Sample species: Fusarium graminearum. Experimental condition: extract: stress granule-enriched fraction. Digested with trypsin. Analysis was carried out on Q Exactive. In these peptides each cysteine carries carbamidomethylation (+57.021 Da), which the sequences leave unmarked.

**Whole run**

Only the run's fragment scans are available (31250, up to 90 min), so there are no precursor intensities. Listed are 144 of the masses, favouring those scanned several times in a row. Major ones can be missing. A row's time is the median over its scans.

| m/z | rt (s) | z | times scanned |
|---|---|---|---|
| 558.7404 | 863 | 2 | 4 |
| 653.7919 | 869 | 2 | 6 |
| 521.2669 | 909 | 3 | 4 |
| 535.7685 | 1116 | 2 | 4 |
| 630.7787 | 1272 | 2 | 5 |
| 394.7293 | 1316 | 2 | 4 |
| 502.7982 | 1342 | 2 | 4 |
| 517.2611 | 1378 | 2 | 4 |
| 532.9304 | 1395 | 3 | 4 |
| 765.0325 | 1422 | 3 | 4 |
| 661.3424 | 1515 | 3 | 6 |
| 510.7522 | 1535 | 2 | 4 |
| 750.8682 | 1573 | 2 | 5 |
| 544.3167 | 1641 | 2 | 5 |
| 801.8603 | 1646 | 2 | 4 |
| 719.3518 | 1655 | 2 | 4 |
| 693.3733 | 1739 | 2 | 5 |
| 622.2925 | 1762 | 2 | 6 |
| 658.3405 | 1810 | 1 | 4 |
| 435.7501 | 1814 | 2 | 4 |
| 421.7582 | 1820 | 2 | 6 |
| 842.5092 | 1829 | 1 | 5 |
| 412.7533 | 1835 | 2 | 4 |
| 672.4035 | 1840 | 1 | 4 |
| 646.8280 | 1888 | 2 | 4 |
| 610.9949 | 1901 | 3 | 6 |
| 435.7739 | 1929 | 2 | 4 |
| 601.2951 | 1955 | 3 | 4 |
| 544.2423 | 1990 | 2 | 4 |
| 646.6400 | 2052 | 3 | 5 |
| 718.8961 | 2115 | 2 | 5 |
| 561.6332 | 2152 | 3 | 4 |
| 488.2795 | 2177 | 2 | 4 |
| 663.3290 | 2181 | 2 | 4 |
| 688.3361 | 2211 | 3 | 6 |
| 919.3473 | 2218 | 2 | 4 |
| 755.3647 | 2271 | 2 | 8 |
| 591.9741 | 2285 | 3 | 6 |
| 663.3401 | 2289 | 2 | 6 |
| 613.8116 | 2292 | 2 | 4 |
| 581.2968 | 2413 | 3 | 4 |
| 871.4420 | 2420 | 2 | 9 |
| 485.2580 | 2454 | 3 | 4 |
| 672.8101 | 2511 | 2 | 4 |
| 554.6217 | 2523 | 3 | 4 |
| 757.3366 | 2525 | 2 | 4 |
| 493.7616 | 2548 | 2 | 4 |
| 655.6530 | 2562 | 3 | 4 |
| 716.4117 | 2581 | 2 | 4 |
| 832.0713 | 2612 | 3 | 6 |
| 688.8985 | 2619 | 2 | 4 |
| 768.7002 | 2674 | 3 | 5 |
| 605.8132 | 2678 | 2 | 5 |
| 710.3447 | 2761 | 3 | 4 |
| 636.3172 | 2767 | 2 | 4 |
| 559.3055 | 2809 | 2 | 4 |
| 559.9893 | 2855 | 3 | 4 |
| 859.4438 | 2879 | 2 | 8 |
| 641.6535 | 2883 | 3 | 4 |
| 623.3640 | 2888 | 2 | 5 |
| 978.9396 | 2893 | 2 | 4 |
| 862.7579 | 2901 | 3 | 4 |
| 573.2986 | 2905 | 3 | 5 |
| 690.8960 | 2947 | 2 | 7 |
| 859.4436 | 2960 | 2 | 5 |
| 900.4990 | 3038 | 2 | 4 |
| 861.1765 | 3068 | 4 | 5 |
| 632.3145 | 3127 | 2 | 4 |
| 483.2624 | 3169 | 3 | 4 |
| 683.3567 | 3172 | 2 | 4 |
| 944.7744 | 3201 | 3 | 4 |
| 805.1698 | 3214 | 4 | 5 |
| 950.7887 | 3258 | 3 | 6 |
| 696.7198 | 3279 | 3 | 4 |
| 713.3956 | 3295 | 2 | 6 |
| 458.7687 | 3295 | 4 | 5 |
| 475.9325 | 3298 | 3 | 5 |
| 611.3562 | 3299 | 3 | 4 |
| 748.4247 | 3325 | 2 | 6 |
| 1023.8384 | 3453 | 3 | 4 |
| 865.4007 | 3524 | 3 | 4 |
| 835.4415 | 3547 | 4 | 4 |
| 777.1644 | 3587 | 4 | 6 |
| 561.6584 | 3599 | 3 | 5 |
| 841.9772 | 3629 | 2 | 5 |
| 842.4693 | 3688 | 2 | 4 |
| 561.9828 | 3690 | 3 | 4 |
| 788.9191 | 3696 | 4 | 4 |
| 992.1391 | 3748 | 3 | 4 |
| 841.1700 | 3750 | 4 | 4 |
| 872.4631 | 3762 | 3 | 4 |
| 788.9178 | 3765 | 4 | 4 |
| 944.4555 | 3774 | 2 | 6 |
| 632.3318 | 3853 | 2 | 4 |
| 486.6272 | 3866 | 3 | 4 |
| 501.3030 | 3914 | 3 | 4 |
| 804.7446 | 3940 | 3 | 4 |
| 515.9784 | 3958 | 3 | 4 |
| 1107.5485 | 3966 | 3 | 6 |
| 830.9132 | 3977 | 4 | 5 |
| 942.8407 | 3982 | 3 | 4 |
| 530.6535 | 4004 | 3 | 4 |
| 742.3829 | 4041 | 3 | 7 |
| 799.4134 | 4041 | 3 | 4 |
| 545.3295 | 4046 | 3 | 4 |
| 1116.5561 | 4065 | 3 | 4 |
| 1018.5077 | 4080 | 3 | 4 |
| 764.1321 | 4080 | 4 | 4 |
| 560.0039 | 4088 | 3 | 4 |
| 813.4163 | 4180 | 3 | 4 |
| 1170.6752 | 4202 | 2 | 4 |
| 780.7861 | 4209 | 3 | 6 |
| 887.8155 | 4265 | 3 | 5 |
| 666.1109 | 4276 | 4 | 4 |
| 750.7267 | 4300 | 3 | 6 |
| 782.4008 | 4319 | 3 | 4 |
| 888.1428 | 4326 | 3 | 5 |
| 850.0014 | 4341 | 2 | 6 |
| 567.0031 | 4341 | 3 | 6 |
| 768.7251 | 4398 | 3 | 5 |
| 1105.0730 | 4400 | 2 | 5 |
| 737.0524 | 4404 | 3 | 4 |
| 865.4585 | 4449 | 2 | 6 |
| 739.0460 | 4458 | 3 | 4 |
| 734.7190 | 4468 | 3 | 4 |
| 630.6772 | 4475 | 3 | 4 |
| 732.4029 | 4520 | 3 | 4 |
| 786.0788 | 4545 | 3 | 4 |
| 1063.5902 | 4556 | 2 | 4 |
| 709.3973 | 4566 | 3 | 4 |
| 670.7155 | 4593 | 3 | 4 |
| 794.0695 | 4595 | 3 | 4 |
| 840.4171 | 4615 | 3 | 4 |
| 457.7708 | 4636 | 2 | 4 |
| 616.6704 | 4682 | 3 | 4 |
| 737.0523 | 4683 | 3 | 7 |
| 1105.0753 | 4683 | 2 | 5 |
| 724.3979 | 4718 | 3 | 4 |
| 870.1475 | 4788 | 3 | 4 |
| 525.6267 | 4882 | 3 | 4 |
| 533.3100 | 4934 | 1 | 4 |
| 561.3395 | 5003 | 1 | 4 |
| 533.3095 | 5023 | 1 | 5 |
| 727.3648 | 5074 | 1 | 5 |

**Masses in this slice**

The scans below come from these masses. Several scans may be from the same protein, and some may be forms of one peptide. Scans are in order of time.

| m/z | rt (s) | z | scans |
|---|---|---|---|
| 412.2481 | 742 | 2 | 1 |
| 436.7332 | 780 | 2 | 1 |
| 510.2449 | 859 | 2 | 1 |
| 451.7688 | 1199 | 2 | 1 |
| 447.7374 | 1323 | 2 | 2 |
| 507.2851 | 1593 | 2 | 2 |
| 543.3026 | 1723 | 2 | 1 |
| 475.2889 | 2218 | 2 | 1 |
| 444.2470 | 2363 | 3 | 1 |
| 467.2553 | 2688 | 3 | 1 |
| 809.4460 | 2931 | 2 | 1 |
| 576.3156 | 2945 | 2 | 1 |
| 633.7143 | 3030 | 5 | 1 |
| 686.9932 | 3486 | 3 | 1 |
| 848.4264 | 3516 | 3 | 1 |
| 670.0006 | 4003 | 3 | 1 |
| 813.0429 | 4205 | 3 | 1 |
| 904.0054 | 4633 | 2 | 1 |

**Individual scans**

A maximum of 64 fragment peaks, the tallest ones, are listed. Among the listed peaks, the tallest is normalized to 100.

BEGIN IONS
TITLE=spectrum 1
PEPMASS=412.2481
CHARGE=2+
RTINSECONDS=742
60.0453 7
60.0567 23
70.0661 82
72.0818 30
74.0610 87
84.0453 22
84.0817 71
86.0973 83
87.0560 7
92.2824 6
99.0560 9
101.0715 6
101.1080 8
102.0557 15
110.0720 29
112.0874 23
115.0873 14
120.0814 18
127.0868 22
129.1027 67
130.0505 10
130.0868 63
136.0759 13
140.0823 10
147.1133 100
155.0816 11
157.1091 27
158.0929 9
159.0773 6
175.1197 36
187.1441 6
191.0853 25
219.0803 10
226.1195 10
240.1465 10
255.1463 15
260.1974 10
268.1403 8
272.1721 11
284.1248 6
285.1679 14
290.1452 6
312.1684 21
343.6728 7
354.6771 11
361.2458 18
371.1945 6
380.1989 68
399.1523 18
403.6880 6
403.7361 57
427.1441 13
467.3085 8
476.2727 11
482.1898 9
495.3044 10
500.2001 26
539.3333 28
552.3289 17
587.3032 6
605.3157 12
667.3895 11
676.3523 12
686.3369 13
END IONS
Peak annotations:
70.0661  imm P
84.0453  imm Q-NH3
86.0973  imm L/I
101.0715  imm Q
112.0874  imm R-NH3
157.1091  y1-H2O
158.0929  y1-NH3
175.1197  y1
255.1463  y2-NH3
268.1403  b2-NH3
272.1721  y2
285.1679  b2
312.1684  y3-NH3
403.7361  prec-NH3^2
467.3085  a4
495.3044  b4
539.3333  y5
552.3289  b5
667.3895  y6
Peptide candidates:
  RQPLGPR	very high, 99%
From: 60S ribosomal protein L21-A (FUG_LOCUS251698, A0A2H3H4E2, Gibberella zeae)

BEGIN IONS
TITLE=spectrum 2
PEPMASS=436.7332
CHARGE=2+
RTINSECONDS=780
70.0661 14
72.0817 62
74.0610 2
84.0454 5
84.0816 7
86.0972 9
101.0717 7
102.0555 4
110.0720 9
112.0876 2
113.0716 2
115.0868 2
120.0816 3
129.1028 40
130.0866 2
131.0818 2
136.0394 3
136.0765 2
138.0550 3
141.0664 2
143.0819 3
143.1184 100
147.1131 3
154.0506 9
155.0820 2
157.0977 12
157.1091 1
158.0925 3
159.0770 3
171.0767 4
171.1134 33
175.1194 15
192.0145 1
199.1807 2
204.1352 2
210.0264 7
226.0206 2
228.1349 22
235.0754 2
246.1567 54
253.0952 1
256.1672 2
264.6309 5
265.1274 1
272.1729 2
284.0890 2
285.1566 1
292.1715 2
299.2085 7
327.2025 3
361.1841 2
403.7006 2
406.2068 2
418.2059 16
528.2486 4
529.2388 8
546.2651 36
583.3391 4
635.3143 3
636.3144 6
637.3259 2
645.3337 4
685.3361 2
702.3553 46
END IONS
Peak annotations:
72.0817  imm V
84.0454  imm Q-NH3
101.0717  imm Q
112.0876  imm R-NH3
129.1028  int(VG-CO)
143.1184  a2
157.0977  int(VG)
157.1091  y1-H2O
158.0925  y1-NH3
171.1134  b2
175.1194  y1
228.1349  b3
246.1567  y2
256.1672  int(VGV)
264.6309  y5-H2O^2
285.1566  int(GVQ)
299.2085  a4
327.2025  b4
361.1841  y3
418.2059  y4
528.2486  y5-H2O
529.2388  y5-NH3
546.2651  y5
645.3337  y6
702.3553  y7
Peptide candidates:
  AVGVQGDAR	very high, 99%
From: GMP synthase [glutamine-hydrolyzing] (GUA1, Q4HXF0, Gibberella zeae)

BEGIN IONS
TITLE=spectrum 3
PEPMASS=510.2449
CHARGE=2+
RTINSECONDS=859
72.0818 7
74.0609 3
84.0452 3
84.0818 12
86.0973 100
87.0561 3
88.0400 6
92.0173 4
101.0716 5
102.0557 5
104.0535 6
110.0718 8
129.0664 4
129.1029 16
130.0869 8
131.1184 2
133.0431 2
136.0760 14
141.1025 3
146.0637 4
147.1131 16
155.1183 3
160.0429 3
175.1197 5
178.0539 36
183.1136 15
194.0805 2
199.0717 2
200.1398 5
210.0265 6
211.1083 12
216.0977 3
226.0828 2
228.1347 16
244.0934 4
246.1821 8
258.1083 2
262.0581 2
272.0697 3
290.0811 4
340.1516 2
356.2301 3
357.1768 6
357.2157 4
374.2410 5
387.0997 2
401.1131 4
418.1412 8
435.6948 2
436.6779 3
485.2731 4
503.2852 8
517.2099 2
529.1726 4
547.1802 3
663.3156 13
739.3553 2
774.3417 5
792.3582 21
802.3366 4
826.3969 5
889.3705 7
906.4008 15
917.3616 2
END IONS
Peak annotations:
72.0818  imm V
84.0452  imm E-H2O
84.0818  imm K-NH3
86.0973  imm L/I
87.0561  imm N
101.0716  imm Q
102.0557  imm E
129.1029  y1-H2O
130.0869  y1-NH3
133.0431  imm C(cam)
147.1131  y1
200.1398  a2
211.1083  b2-NH3
216.0977  int(NE-CO)
226.0828  int(NE-H2O)
228.1347  b2
244.0934  int(NE)
246.1821  y2
258.1083  int(EQ)
272.0697  int(EC-H2O)
290.0811  int(EC)
340.1516  b3-NH3
356.2301  y3-H2O
357.1768  b3
357.2157  y3-NH3
374.2410  y3
418.1412  int(CEQ)
485.2731  y4-H2O
503.2852  y4
517.2099  b4
547.1802  int(ECEQ)
663.3156  y5
774.3417  y6-H2O
792.3582  y6
889.3705  y7-NH3
906.4008  y7
Peptide candidates:
  LNECEQVK	very high, 99%
From: GMP synthase [glutamine-hydrolyzing] (GUA1, Q4HXF0, Gibberella zeae)

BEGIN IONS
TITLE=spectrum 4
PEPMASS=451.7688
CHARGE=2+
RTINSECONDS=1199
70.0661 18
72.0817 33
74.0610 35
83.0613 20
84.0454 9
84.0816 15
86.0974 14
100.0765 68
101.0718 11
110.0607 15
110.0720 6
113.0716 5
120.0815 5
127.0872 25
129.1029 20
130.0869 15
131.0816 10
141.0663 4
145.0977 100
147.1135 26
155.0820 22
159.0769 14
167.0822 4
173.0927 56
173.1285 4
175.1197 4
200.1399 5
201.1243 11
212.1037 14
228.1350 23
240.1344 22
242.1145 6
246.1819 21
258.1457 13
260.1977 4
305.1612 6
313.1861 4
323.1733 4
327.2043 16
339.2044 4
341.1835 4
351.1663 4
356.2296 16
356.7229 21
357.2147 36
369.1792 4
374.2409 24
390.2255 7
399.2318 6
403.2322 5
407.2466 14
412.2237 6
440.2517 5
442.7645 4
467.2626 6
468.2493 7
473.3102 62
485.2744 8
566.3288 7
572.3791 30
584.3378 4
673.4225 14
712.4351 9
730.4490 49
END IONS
Peak annotations:
72.0817  imm V
74.0610  imm T
84.0454  imm Q-NH3
84.0816  imm K-NH3
101.0718  imm Q
129.1029  y1-H2O
130.0869  y1-NH3
131.0816  int(TG-CO)
141.0663  int(TG-H2O)
145.0977  a2
147.1135  y1
155.0820  b2-H2O
159.0769  int(TG)
173.0927  b2
173.1285  int(TV-CO)
200.1399  int(VQ-CO)
201.1243  int(TV)
212.1037  b3-H2O
228.1350  int(VQ)
240.1344  int(GTV-H2O)
246.1819  y2
258.1457  int(GTV)
327.2043  int(VVQ)
356.2296  y3-H2O
356.7229  y7-H2O^2
357.2147  y3-NH3
374.2409  y3
407.2466  y8-H2O^2
412.2237  b5-H2O
442.7645  prec-H2O^2
473.3102  y4
572.3791  y5
673.4225  y6
712.4351  y7-H2O
730.4490  y7
Peptide candidates:
  ATGTVVQVK	very high, 99%
From: 60S ribosomal protein L21-A (FUG_LOCUS251698, A0A2H3H4E2, Gibberella zeae)

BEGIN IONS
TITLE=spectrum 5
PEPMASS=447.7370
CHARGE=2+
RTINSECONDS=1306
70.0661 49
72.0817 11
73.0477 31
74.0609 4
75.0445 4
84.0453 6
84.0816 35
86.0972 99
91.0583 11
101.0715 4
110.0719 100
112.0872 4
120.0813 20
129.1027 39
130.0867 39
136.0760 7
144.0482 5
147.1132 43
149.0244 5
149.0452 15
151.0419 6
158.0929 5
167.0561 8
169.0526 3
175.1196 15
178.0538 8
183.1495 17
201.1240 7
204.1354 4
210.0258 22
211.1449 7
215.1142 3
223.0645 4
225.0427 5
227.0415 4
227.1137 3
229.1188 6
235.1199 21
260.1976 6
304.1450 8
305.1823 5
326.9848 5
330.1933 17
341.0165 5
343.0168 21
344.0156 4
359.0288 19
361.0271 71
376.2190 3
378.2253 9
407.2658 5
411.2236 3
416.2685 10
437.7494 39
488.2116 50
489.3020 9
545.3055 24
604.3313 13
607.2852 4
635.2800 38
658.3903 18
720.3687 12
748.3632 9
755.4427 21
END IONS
Peak annotations:
84.0453  imm E-H2O
84.0816  imm K-NH3
86.0972  imm L/I
112.0872  imm R-NH3
120.0813  imm F
129.1027  y1-H2O
130.0867  y1-NH3
147.1132  y1
227.1137  b2-NH3
260.1976  y2
407.2658  y3
488.2116  b4
607.2852  a5
635.2800  b5
720.3687  a6
748.3632  b6
Peptide candidates:
  SREDFLK	high, 95%
From: 60S ribosomal protein L21-A (FUG_LOCUS251698, A0A2H3H4E2, Gibberella zeae)

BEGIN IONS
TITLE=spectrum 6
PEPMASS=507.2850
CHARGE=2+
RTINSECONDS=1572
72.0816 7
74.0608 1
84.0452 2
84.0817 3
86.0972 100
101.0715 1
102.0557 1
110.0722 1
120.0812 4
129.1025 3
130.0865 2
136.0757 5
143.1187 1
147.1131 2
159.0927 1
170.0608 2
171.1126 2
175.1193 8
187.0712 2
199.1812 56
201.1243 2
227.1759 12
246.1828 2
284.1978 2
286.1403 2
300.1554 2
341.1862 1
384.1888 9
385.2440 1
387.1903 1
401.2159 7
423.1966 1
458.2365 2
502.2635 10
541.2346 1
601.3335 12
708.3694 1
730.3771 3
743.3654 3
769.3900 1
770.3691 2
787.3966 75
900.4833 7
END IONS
Peak annotations:
72.0816  imm V
74.0608  imm T
84.0452  imm E-H2O
86.0972  imm L/I
102.0557  imm E
143.1187  int(IG-CO)
171.1126  int(IG)
175.1193  y1
187.0712  int(GE)
199.1812  a2
201.1243  int(VT)
227.1759  b2
284.1978  b3
286.1403  int(GEV)
300.1554  int(IGE)
384.1888  y3-NH3
387.1903  int(GEVT)
401.2159  y3
502.2635  y4
601.3335  y5
730.3771  y6
769.3900  y7-H2O
770.3691  y7-NH3
787.3966  y7
900.4833  y8
Peptide candidates:
  IIGEVTPER	very high, 99%
From: GMP synthase [glutamine-hydrolyzing] (GUA1, Q4HXF0, Gibberella zeae)

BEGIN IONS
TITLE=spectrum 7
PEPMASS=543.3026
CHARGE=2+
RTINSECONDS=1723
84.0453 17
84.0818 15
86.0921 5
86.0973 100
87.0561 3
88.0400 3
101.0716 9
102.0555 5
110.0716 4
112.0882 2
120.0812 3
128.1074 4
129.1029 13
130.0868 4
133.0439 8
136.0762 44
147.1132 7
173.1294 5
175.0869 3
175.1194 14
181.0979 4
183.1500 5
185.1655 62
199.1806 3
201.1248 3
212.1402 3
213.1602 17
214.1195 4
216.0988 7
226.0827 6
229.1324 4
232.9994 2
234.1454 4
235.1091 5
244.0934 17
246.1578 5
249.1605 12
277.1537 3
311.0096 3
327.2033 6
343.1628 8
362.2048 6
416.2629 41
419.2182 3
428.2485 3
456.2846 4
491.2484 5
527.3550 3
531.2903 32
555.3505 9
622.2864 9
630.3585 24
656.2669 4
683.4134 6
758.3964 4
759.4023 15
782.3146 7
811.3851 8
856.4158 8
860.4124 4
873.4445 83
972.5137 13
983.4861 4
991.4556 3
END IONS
Peak annotations:
84.0453  imm E-H2O
86.0973  imm L/I
87.0561  imm N
88.0400  imm D
102.0555  imm E
112.0882  imm R-NH3
175.1194  y1
185.1655  a2
213.1602  b2
214.1195  int(VN)
216.0988  int(NE-CO)
226.0827  int(NE-H2O)
229.1324  y2-NH3
244.0934  int(NE)
246.1578  y2
327.2033  b3
343.1628  int(VNE)
416.2629  y4
531.2903  y5
630.3585  y6
759.4023  y7
856.4158  y8-NH3
873.4445  y8
972.5137  y9
Peptide candidates:
  IVNEVDGIAR	very high, 99%
From: GMP synthase [glutamine-hydrolyzing] (GUA1, Q4HXF0, Gibberella zeae)

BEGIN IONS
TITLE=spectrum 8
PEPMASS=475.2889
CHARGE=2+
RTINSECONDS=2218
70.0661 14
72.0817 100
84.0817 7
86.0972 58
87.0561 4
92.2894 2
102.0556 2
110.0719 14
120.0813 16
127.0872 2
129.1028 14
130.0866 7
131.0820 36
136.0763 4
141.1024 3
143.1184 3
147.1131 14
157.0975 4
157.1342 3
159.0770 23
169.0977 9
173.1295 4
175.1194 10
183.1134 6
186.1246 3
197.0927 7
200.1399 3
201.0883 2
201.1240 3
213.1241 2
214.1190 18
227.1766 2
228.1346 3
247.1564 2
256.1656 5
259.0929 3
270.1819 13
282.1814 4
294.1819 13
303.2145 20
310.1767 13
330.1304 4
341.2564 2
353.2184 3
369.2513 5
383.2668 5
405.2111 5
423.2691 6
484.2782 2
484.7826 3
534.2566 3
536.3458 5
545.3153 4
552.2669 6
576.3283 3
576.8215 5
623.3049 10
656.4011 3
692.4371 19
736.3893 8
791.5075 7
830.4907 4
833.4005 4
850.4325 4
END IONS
Peak annotations:
72.0817  imm V
84.0817  imm K-NH3
86.0972  imm L/I
129.1028  y1-H2O
130.0866  y1-NH3
131.0820  a2
136.0763  imm Y
147.1131  y1
157.0975  int(VG)
159.0770  b2
227.1766  int(II)
228.1346  int(AVG)
256.1656  int(VGV)
270.1819  int(GVI)
310.1767  y2
369.2513  int(VGVI)
383.2668  int(GVII)
536.3458  y4
692.4371  y6
791.5075  y7
Peptide candidates:
  SAVGVIIYK	very high, 99%
From: 60S ribosomal protein L21-A (FUG_LOCUS251698, A0A2H3H4E2, Gibberella zeae)

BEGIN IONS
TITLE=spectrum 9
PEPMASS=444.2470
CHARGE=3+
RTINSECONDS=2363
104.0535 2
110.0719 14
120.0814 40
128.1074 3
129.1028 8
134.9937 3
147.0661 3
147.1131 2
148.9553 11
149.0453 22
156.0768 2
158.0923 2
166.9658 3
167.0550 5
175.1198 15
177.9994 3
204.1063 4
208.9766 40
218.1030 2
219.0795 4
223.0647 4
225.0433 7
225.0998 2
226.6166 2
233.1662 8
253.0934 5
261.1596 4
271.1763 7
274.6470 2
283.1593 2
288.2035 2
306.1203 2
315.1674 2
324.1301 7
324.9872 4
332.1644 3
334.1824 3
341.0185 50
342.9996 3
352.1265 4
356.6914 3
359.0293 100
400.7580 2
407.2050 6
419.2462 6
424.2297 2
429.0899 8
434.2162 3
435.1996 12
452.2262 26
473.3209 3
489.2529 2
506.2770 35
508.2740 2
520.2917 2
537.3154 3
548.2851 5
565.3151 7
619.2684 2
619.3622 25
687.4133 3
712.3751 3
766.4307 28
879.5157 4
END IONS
Peak annotations:
104.0535  imm M
110.0719  imm H
120.0814  imm F
158.0923  y1-NH3
175.1198  y1
218.1030  b4-NH3^2
219.0795  int(SM)
225.0998  int(DH-CO)
226.6166  b4^2
233.1662  int(IF-CO)
253.0934  int(DH)
261.1596  int(IF)
271.1763  y2-NH3
274.6470  b5-NH3^2
283.1593  b5^2
288.2035  y2
315.1674  b3
324.1301  int(ADH)
332.1644  int(ISM)
356.6914  b6^2
419.2462  y3
424.2297  a4
434.2162  b4-H2O
435.1996  b4-NH3
452.2262  b4
489.2529  y4-NH3
506.2770  y4
537.3154  a5
548.2851  b5-NH3
565.3151  b5
619.3622  y5
712.3751  b6
766.4307  y6
879.5157  y7
Peptide candidates:
  KADHIFISMIR	very high, 99%
From: GMP synthase [glutamine-hydrolyzing] (GUA1, Q4HXF0, Gibberella zeae)

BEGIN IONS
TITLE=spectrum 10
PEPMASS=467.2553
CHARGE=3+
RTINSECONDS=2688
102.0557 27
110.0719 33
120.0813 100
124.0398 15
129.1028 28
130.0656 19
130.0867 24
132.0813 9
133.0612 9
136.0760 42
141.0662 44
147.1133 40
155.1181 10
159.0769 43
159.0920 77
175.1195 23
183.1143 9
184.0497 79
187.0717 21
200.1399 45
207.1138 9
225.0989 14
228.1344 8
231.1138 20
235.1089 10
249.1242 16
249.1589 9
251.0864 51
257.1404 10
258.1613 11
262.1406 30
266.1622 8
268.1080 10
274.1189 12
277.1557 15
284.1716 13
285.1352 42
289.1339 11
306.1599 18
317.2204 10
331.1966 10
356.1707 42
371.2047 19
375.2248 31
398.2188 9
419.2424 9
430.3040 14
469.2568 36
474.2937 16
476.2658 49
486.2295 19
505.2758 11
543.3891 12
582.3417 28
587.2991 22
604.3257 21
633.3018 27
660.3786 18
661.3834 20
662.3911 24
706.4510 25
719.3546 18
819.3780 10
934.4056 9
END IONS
Peak annotations:
110.0719  imm H
120.0813  imm F
175.1195  y1
257.1404  a2
285.1352  b2
289.1339  y2-NH3
306.1599  y2
356.1707  b3
419.2424  y3
469.2568  b4
476.2658  y4
582.3417  b5
587.2991  y5-NH3
604.3257  y5
719.3546  y6
Peptide candidates:
  FHAILVDQGLMR	very high, 99%
From: GMP synthase [glutamine-hydrolyzing] (GUA1, Q4HXF0, Gibberella zeae)
Likely co-fragmented peptide: GEEFDWFDSHK [z=3] - y1 147.1133, b2 187.0717, y2 284.1716, y3 371.2047, y4 486.2295, y5 633.3018, y6 819.3780, y7 934.4056

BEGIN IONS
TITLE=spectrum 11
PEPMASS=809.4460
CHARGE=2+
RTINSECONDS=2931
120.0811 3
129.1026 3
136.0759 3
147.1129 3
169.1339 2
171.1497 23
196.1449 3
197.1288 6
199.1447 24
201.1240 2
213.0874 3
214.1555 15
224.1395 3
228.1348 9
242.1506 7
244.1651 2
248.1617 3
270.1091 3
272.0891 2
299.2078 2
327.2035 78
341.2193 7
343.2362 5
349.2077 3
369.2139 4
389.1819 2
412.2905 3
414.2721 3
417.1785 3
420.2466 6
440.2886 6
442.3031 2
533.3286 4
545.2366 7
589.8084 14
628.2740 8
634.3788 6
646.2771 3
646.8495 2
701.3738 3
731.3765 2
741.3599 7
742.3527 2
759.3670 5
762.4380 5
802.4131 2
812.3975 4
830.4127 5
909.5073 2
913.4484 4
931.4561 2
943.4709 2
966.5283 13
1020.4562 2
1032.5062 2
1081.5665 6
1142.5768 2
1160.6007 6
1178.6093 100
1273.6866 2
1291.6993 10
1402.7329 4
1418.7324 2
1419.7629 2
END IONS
Peak annotations:
120.0811  imm F
129.1026  y1-H2O
147.1129  y1
171.1497  a2
199.1447  b2
213.0874  int(PD)
214.1555  int(QL-CO)
228.1348  int(VQ)
242.1506  int(QL)
248.1617  y2
270.1091  int(PDG)
299.2078  a3
327.2035  b3
341.2193  int(VQL)
349.2077  y3
412.2905  a4
417.1785  int(PDGF)
420.2466  y4
440.2886  b4
533.3286  y5
545.2366  int(PDGFQ)
589.8084  y11^2
634.3788  y6
701.3738  y13-H2O^2
762.4380  y7
909.5073  y8
966.5283  y9
1160.6007  y11-H2O
1178.6093  y11
1273.6866  y12-H2O
1291.6993  y12
1402.7329  y13-NH3
1419.7629  y13
Peptide candidates:
  VVQLPDGFQTIATTK	very high, 99%
From: GMP synthase [glutamine-hydrolyzing] (GUA1, Q4HXF0, Gibberella zeae)

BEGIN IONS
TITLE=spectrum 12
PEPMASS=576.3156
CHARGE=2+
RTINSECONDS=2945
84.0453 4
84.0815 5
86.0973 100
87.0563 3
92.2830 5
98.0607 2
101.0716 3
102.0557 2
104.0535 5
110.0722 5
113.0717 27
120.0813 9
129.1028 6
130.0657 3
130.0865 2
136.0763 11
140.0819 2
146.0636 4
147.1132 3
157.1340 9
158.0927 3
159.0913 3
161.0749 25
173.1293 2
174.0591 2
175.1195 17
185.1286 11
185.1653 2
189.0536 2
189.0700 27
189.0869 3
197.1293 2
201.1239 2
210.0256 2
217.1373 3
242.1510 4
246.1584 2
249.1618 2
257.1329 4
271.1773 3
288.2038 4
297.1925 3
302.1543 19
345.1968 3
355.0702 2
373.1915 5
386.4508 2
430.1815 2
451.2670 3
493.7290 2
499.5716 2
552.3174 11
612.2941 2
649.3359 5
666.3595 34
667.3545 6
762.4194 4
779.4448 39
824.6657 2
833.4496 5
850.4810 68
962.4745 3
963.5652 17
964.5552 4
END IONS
Peak annotations:
86.0973  imm L/I
87.0563  imm N
104.0535  imm M
136.0763  imm Y
157.1340  int(IA-CO)
158.0927  y1-NH3
161.0749  a2
175.1195  y1
185.1286  int(IA)
189.0700  b2
271.1773  y2-NH3
288.2038  y2
302.1543  b3
345.1968  a4
373.1915  b4
451.2670  y3
552.3174  y4
649.3359  y5-NH3
666.3595  y5
762.4194  y6-NH3
779.4448  y6
833.4496  y7-NH3
850.4810  y7
963.5652  y8
Peptide candidates:
  GMIALNTYLR	very high, 99%
From: 60S ribosomal protein L21-A (FUG_LOCUS251698, A0A2H3H4E2, Gibberella zeae)

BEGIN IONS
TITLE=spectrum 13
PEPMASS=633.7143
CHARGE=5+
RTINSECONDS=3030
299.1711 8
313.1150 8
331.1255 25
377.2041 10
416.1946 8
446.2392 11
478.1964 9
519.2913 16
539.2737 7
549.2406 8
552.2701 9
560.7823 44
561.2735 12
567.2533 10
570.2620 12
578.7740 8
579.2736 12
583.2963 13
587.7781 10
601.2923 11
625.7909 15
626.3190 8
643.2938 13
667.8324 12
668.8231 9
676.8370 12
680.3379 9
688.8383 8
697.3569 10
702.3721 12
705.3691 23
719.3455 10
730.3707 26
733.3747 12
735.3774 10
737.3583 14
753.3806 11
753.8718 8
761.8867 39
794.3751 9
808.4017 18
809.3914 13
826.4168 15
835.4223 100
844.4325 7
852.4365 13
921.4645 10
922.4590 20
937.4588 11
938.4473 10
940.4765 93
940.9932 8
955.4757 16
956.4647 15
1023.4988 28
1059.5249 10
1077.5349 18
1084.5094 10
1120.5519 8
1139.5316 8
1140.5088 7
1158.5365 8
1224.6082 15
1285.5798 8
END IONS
Peak annotations:
299.1711  int(GIQ)
313.1150  b3-H2O
331.1255  b3
377.2041  y3
446.2392  int(FGIQ)
478.1964  b4
539.2737  y9^2
549.2406  b5
570.2620  b11-H2O^2
579.2736  b11^2
601.2923  y5
643.2938  b12^2
667.8324  y11-H2O^2
676.8370  y11^2
697.3569  y6-NH3
719.3455  b7
733.3747  y12^2
753.3806  y13-NH3^2
761.8867  y13^2
826.4168  y14-H2O^2
835.4223  y14^2
922.4590  y8-H2O
940.4765  y8
1059.5249  y9-H2O
1077.5349  y9
1139.5316  b11-H2O
1140.5088  b11-NH3
1224.6082  y10
1285.5798  b12
Peptide candidates:
  NSEFAGIAHETQPIFGIQFHPEISHTEK	very high, 99%
From: GMP synthase [glutamine-hydrolyzing] (GUA1, Q4HXF0, Gibberella zeae)

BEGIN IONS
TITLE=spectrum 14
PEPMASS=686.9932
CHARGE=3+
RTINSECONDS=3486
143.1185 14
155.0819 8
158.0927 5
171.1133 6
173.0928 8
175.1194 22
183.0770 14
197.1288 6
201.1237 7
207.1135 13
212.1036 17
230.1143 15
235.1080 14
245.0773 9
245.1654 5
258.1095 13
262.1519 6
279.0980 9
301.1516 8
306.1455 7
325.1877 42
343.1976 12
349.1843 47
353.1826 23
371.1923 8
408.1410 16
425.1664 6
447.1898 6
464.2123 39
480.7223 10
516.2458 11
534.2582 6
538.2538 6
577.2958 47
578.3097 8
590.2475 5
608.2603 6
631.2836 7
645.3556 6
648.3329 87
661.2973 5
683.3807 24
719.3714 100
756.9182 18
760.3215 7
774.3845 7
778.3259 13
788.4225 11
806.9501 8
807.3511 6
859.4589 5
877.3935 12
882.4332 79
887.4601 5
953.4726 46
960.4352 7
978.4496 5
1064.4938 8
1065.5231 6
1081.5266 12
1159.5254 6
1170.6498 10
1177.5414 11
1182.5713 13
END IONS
Peak annotations:
143.1185  int(GI-CO)
158.0927  y1-NH3
171.1133  int(GI)
173.0928  a2
175.1194  y1
183.0770  b2-H2O
201.1237  int(VT)
207.1135  int(AY-CO)
230.1143  a3
235.1080  int(AY)
245.0773  int(DE)
258.1095  b3
262.1519  y2
279.0980  int(YD)
301.1516  int(TQA)
306.1455  int(AYA)
343.1976  a4
349.1843  y3
353.1826  b4-H2O
371.1923  b4
408.1410  int(YDE)
447.1898  y4-NH3
464.2123  y4
516.2458  b5-H2O
534.2582  b5
577.2958  y5
648.3329  y6
719.3714  y7
760.3215  b7-H2O
778.3259  b7
877.3935  b8
882.4332  y8
953.4726  y9
960.4352  b9-H2O
978.4496  b9
1081.5266  y10
1159.5254  b11-H2O
1177.5414  b11
1182.5713  y11
Peptide candidates:
  EAGIYDEVTQAYAALDSSR	very high, 99%
From: GMP synthase [glutamine-hydrolyzing] (GUA1, Q4HXF0, Gibberella zeae)

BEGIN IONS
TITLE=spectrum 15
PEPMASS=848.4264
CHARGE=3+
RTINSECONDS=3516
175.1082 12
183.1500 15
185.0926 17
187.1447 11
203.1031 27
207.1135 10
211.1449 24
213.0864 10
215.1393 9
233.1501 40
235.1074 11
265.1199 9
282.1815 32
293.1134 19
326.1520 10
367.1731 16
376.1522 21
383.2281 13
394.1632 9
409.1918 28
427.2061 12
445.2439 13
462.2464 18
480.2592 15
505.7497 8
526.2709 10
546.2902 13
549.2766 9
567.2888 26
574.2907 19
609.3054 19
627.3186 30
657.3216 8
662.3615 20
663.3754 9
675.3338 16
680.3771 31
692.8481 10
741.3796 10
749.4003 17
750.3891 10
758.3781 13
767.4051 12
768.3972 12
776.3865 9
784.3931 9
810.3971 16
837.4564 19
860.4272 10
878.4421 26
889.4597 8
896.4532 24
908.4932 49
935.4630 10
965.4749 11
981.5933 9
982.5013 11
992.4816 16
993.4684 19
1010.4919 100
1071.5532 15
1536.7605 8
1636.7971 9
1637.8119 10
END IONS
Peak annotations:
175.1082  int(TT-CO)
183.1500  int(PL-CO)
185.0926  int(TT-H2O)
203.1031  int(TT)
207.1135  int(AY-CO)
211.1449  int(PL)
215.1393  y2-H2O
233.1501  y2
235.1074  int(AY)
265.1199  int(YE-CO)
282.1815  int(PLA)
293.1134  int(YE)
326.1520  int(PPM)
367.1731  b4
376.1522  int(YET-H2O)
383.2281  int(TPLA)
394.1632  int(YET)
445.2439  int(PLAY)
462.2464  b5-H2O
480.2592  b5
505.7497  b10^2
526.2709  int(PPMTV)
549.2766  b6-H2O
567.2888  b6
574.2907  int(PLAYE)
627.3186  int(PPMTVT)
662.3615  b7-H2O
675.3338  int(PLAYET)
680.3771  b7
749.4003  b8-H2O
767.4051  b8
810.3971  b16-NH3^2
878.4421  b9-H2O
889.4597  y8-H2O
896.4532  b9
982.5013  a10
992.4816  b10-H2O
993.4684  b10-NH3
1010.4919  b10
1636.7971  b16
1637.8119  b16+i
Peptide candidates:
  GAHTLSLSENPPMTVTPLAYETTI	high, 90%
From: 60S ribosomal protein L21-A (FUG_LOCUS251698, A0A2H3H4E2, Gibberella zeae)

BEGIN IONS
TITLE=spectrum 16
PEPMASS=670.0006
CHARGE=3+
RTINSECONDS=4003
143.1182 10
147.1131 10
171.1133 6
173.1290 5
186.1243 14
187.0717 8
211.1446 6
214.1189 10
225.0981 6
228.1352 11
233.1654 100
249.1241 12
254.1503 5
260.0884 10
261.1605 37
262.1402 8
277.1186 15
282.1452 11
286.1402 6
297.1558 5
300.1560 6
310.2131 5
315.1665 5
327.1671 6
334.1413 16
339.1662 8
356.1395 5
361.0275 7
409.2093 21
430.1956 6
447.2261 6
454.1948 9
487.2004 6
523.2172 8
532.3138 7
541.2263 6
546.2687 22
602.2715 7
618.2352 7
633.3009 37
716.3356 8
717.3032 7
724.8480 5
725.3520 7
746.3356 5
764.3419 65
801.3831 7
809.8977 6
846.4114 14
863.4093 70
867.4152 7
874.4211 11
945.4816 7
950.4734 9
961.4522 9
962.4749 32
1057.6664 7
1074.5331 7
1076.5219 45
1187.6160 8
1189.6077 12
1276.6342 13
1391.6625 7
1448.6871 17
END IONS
Peak annotations:
143.1182  int(GL-CO)
147.1131  y1
171.1133  int(GL)
186.1243  int(NV-CO)
187.0717  int(EG)
214.1189  int(NV)
225.0981  int(SH)
228.1352  int(LN)
233.1654  a2
249.1241  int(FE-CO)
260.0884  int(GDS)
261.1605  b2
262.1402  y2
277.1186  int(FE)
282.1452  int(EGL-H2O)
286.1402  int(LGD)
297.1558  int(SLN-H2O)
300.1560  int(EGL)
315.1665  int(SLN)
334.1413  int(FEG)
356.1395  int(MSH)
409.2093  y3
430.1956  int(DSLN)
447.2261  b4
546.2687  y4
633.3009  y5
716.3356  y13-NH3^2
724.8480  y13^2
725.3520  y13^2+i
746.3356  y6-H2O
764.3419  y6
801.3831  b8-H2O
809.8977  y15^2
863.4093  y7
874.4211  y16^2
962.4749  y8
1076.5219  y9
1189.6077  y10
1276.6342  y11
1391.6625  y12
1448.6871  y13
Peptide candidates:
  LFEGLGDSLNVVMSHFDK	very high, 99%
From: GMP synthase [glutamine-hydrolyzing] (GUA1, Q4HXF0, Gibberella zeae)

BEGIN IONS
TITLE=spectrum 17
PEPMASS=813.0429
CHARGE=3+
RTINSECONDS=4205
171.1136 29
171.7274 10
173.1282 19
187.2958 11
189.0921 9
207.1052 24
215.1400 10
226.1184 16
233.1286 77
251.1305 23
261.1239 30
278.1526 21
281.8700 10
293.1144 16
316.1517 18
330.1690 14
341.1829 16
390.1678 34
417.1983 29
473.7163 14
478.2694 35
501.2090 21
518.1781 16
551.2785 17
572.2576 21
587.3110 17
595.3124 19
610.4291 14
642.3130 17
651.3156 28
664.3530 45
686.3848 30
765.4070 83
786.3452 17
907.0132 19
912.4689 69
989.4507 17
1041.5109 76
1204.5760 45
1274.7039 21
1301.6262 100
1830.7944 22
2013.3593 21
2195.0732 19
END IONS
Peak annotations:
171.1136  b2
261.1239  y2-NH3
278.1526  y2
293.1144  int(YE)
316.1517  int(SLD)
341.1829  b4-H2O
390.1678  int(EPY)
417.1983  int(TSLD)
478.2694  y4
587.3110  b6
642.3130  y10-H2O^2
651.3156  y10^2
664.3530  y5
765.4070  y6
912.4689  y7
989.4507  b10-H2O
1041.5109  y8
1204.5760  y9
1301.6262  y10
Peptide candidates:
  AVTSLDMMSAEPYEFTWSLMK	very high, 99%
From: GMP synthase [glutamine-hydrolyzing] (GUA1, Q4HXF0, Gibberella zeae)

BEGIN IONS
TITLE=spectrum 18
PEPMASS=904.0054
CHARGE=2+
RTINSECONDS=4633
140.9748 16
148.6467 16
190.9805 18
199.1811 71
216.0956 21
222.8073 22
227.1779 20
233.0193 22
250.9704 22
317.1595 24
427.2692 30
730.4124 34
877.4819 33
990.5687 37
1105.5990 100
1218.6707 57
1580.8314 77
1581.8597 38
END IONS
Peak annotations:
199.1811  a2
227.1779  b2
730.4124  y6
877.4819  y7
990.5687  y8
1105.5990  y9
1218.6707  y10
1580.8314  y14
Peptide candidates:
  IIGGTFIDLFEIEALR	high, 90%
From: GMP synthase [glutamine-hydrolyzing] (GUA1, Q4HXF0, Gibberella zeae)

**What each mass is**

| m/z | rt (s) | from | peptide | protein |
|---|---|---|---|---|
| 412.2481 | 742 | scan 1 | RQPLGPR | 60S ribosomal protein L21-A (A0A2H3H4E2) |
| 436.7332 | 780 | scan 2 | AVGVQGDAR | GUA1 |
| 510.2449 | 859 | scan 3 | LNECEQVK | GUA1 |
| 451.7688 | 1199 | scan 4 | ATGTVVQVK | 60S ribosomal protein L21-A (A0A2H3H4E2) |
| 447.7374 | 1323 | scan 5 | SREDFLK | 60S ribosomal protein L21-A (A0A2H3H4E2) |
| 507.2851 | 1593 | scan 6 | IIGEVTPER | GUA1 |
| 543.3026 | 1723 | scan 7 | IVNEVDGIAR | GUA1 |
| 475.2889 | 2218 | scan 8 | SAVGVIIYK | 60S ribosomal protein L21-A (A0A2H3H4E2) |
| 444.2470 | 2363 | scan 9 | KADHIFISMIR | GUA1 |
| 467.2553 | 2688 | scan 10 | FHAILVDQGLMR | GUA1 |
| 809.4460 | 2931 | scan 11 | VVQLPDGFQTIATTK | GUA1 |
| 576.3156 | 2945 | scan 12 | GMIALNTYLR | 60S ribosomal protein L21-A (A0A2H3H4E2) |
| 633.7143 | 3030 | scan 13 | NSEFAGIAHETQPIFGIQFHPEISHTEK | GUA1 |
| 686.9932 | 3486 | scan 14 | EAGIYDEVTQAYAALDSSR | GUA1 |
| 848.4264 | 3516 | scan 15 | GAHTLSLSENPPMTVTPLAYETTI | 60S ribosomal protein L21-A (A0A2H3H4E2) |
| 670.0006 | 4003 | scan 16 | LFEGLGDSLNVVMSHFDK | GUA1 |
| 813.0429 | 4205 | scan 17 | AVTSLDMMSAEPYEFTWSLMK | GUA1 |
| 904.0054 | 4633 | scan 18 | IIGGTFIDLFEIEALR | GUA1 |

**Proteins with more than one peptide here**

- Scans 1, 4, 5, 8, 12 and 15: 6 peptides of 60S ribosomal protein L21-A (FUG_LOCUS251698, A0A2H3H4E2, Gibberella zeae). These scans cover residues 23-32, 70-78, 101-107 and 121-160 of its 160 residues.
- Scans 2, 3, 6, 7, 9, 10, 11, 13, 14, 16, 17 and 18: 12 peptides of GMP synthase [glutamine-hydrolyzing] (GUA1, Q4HXF0, Gibberella zeae). These scans cover residues 133-193, 260-279, 315-330, 432-440, 446-484, 494-514 and 520-529 of its 545 residues.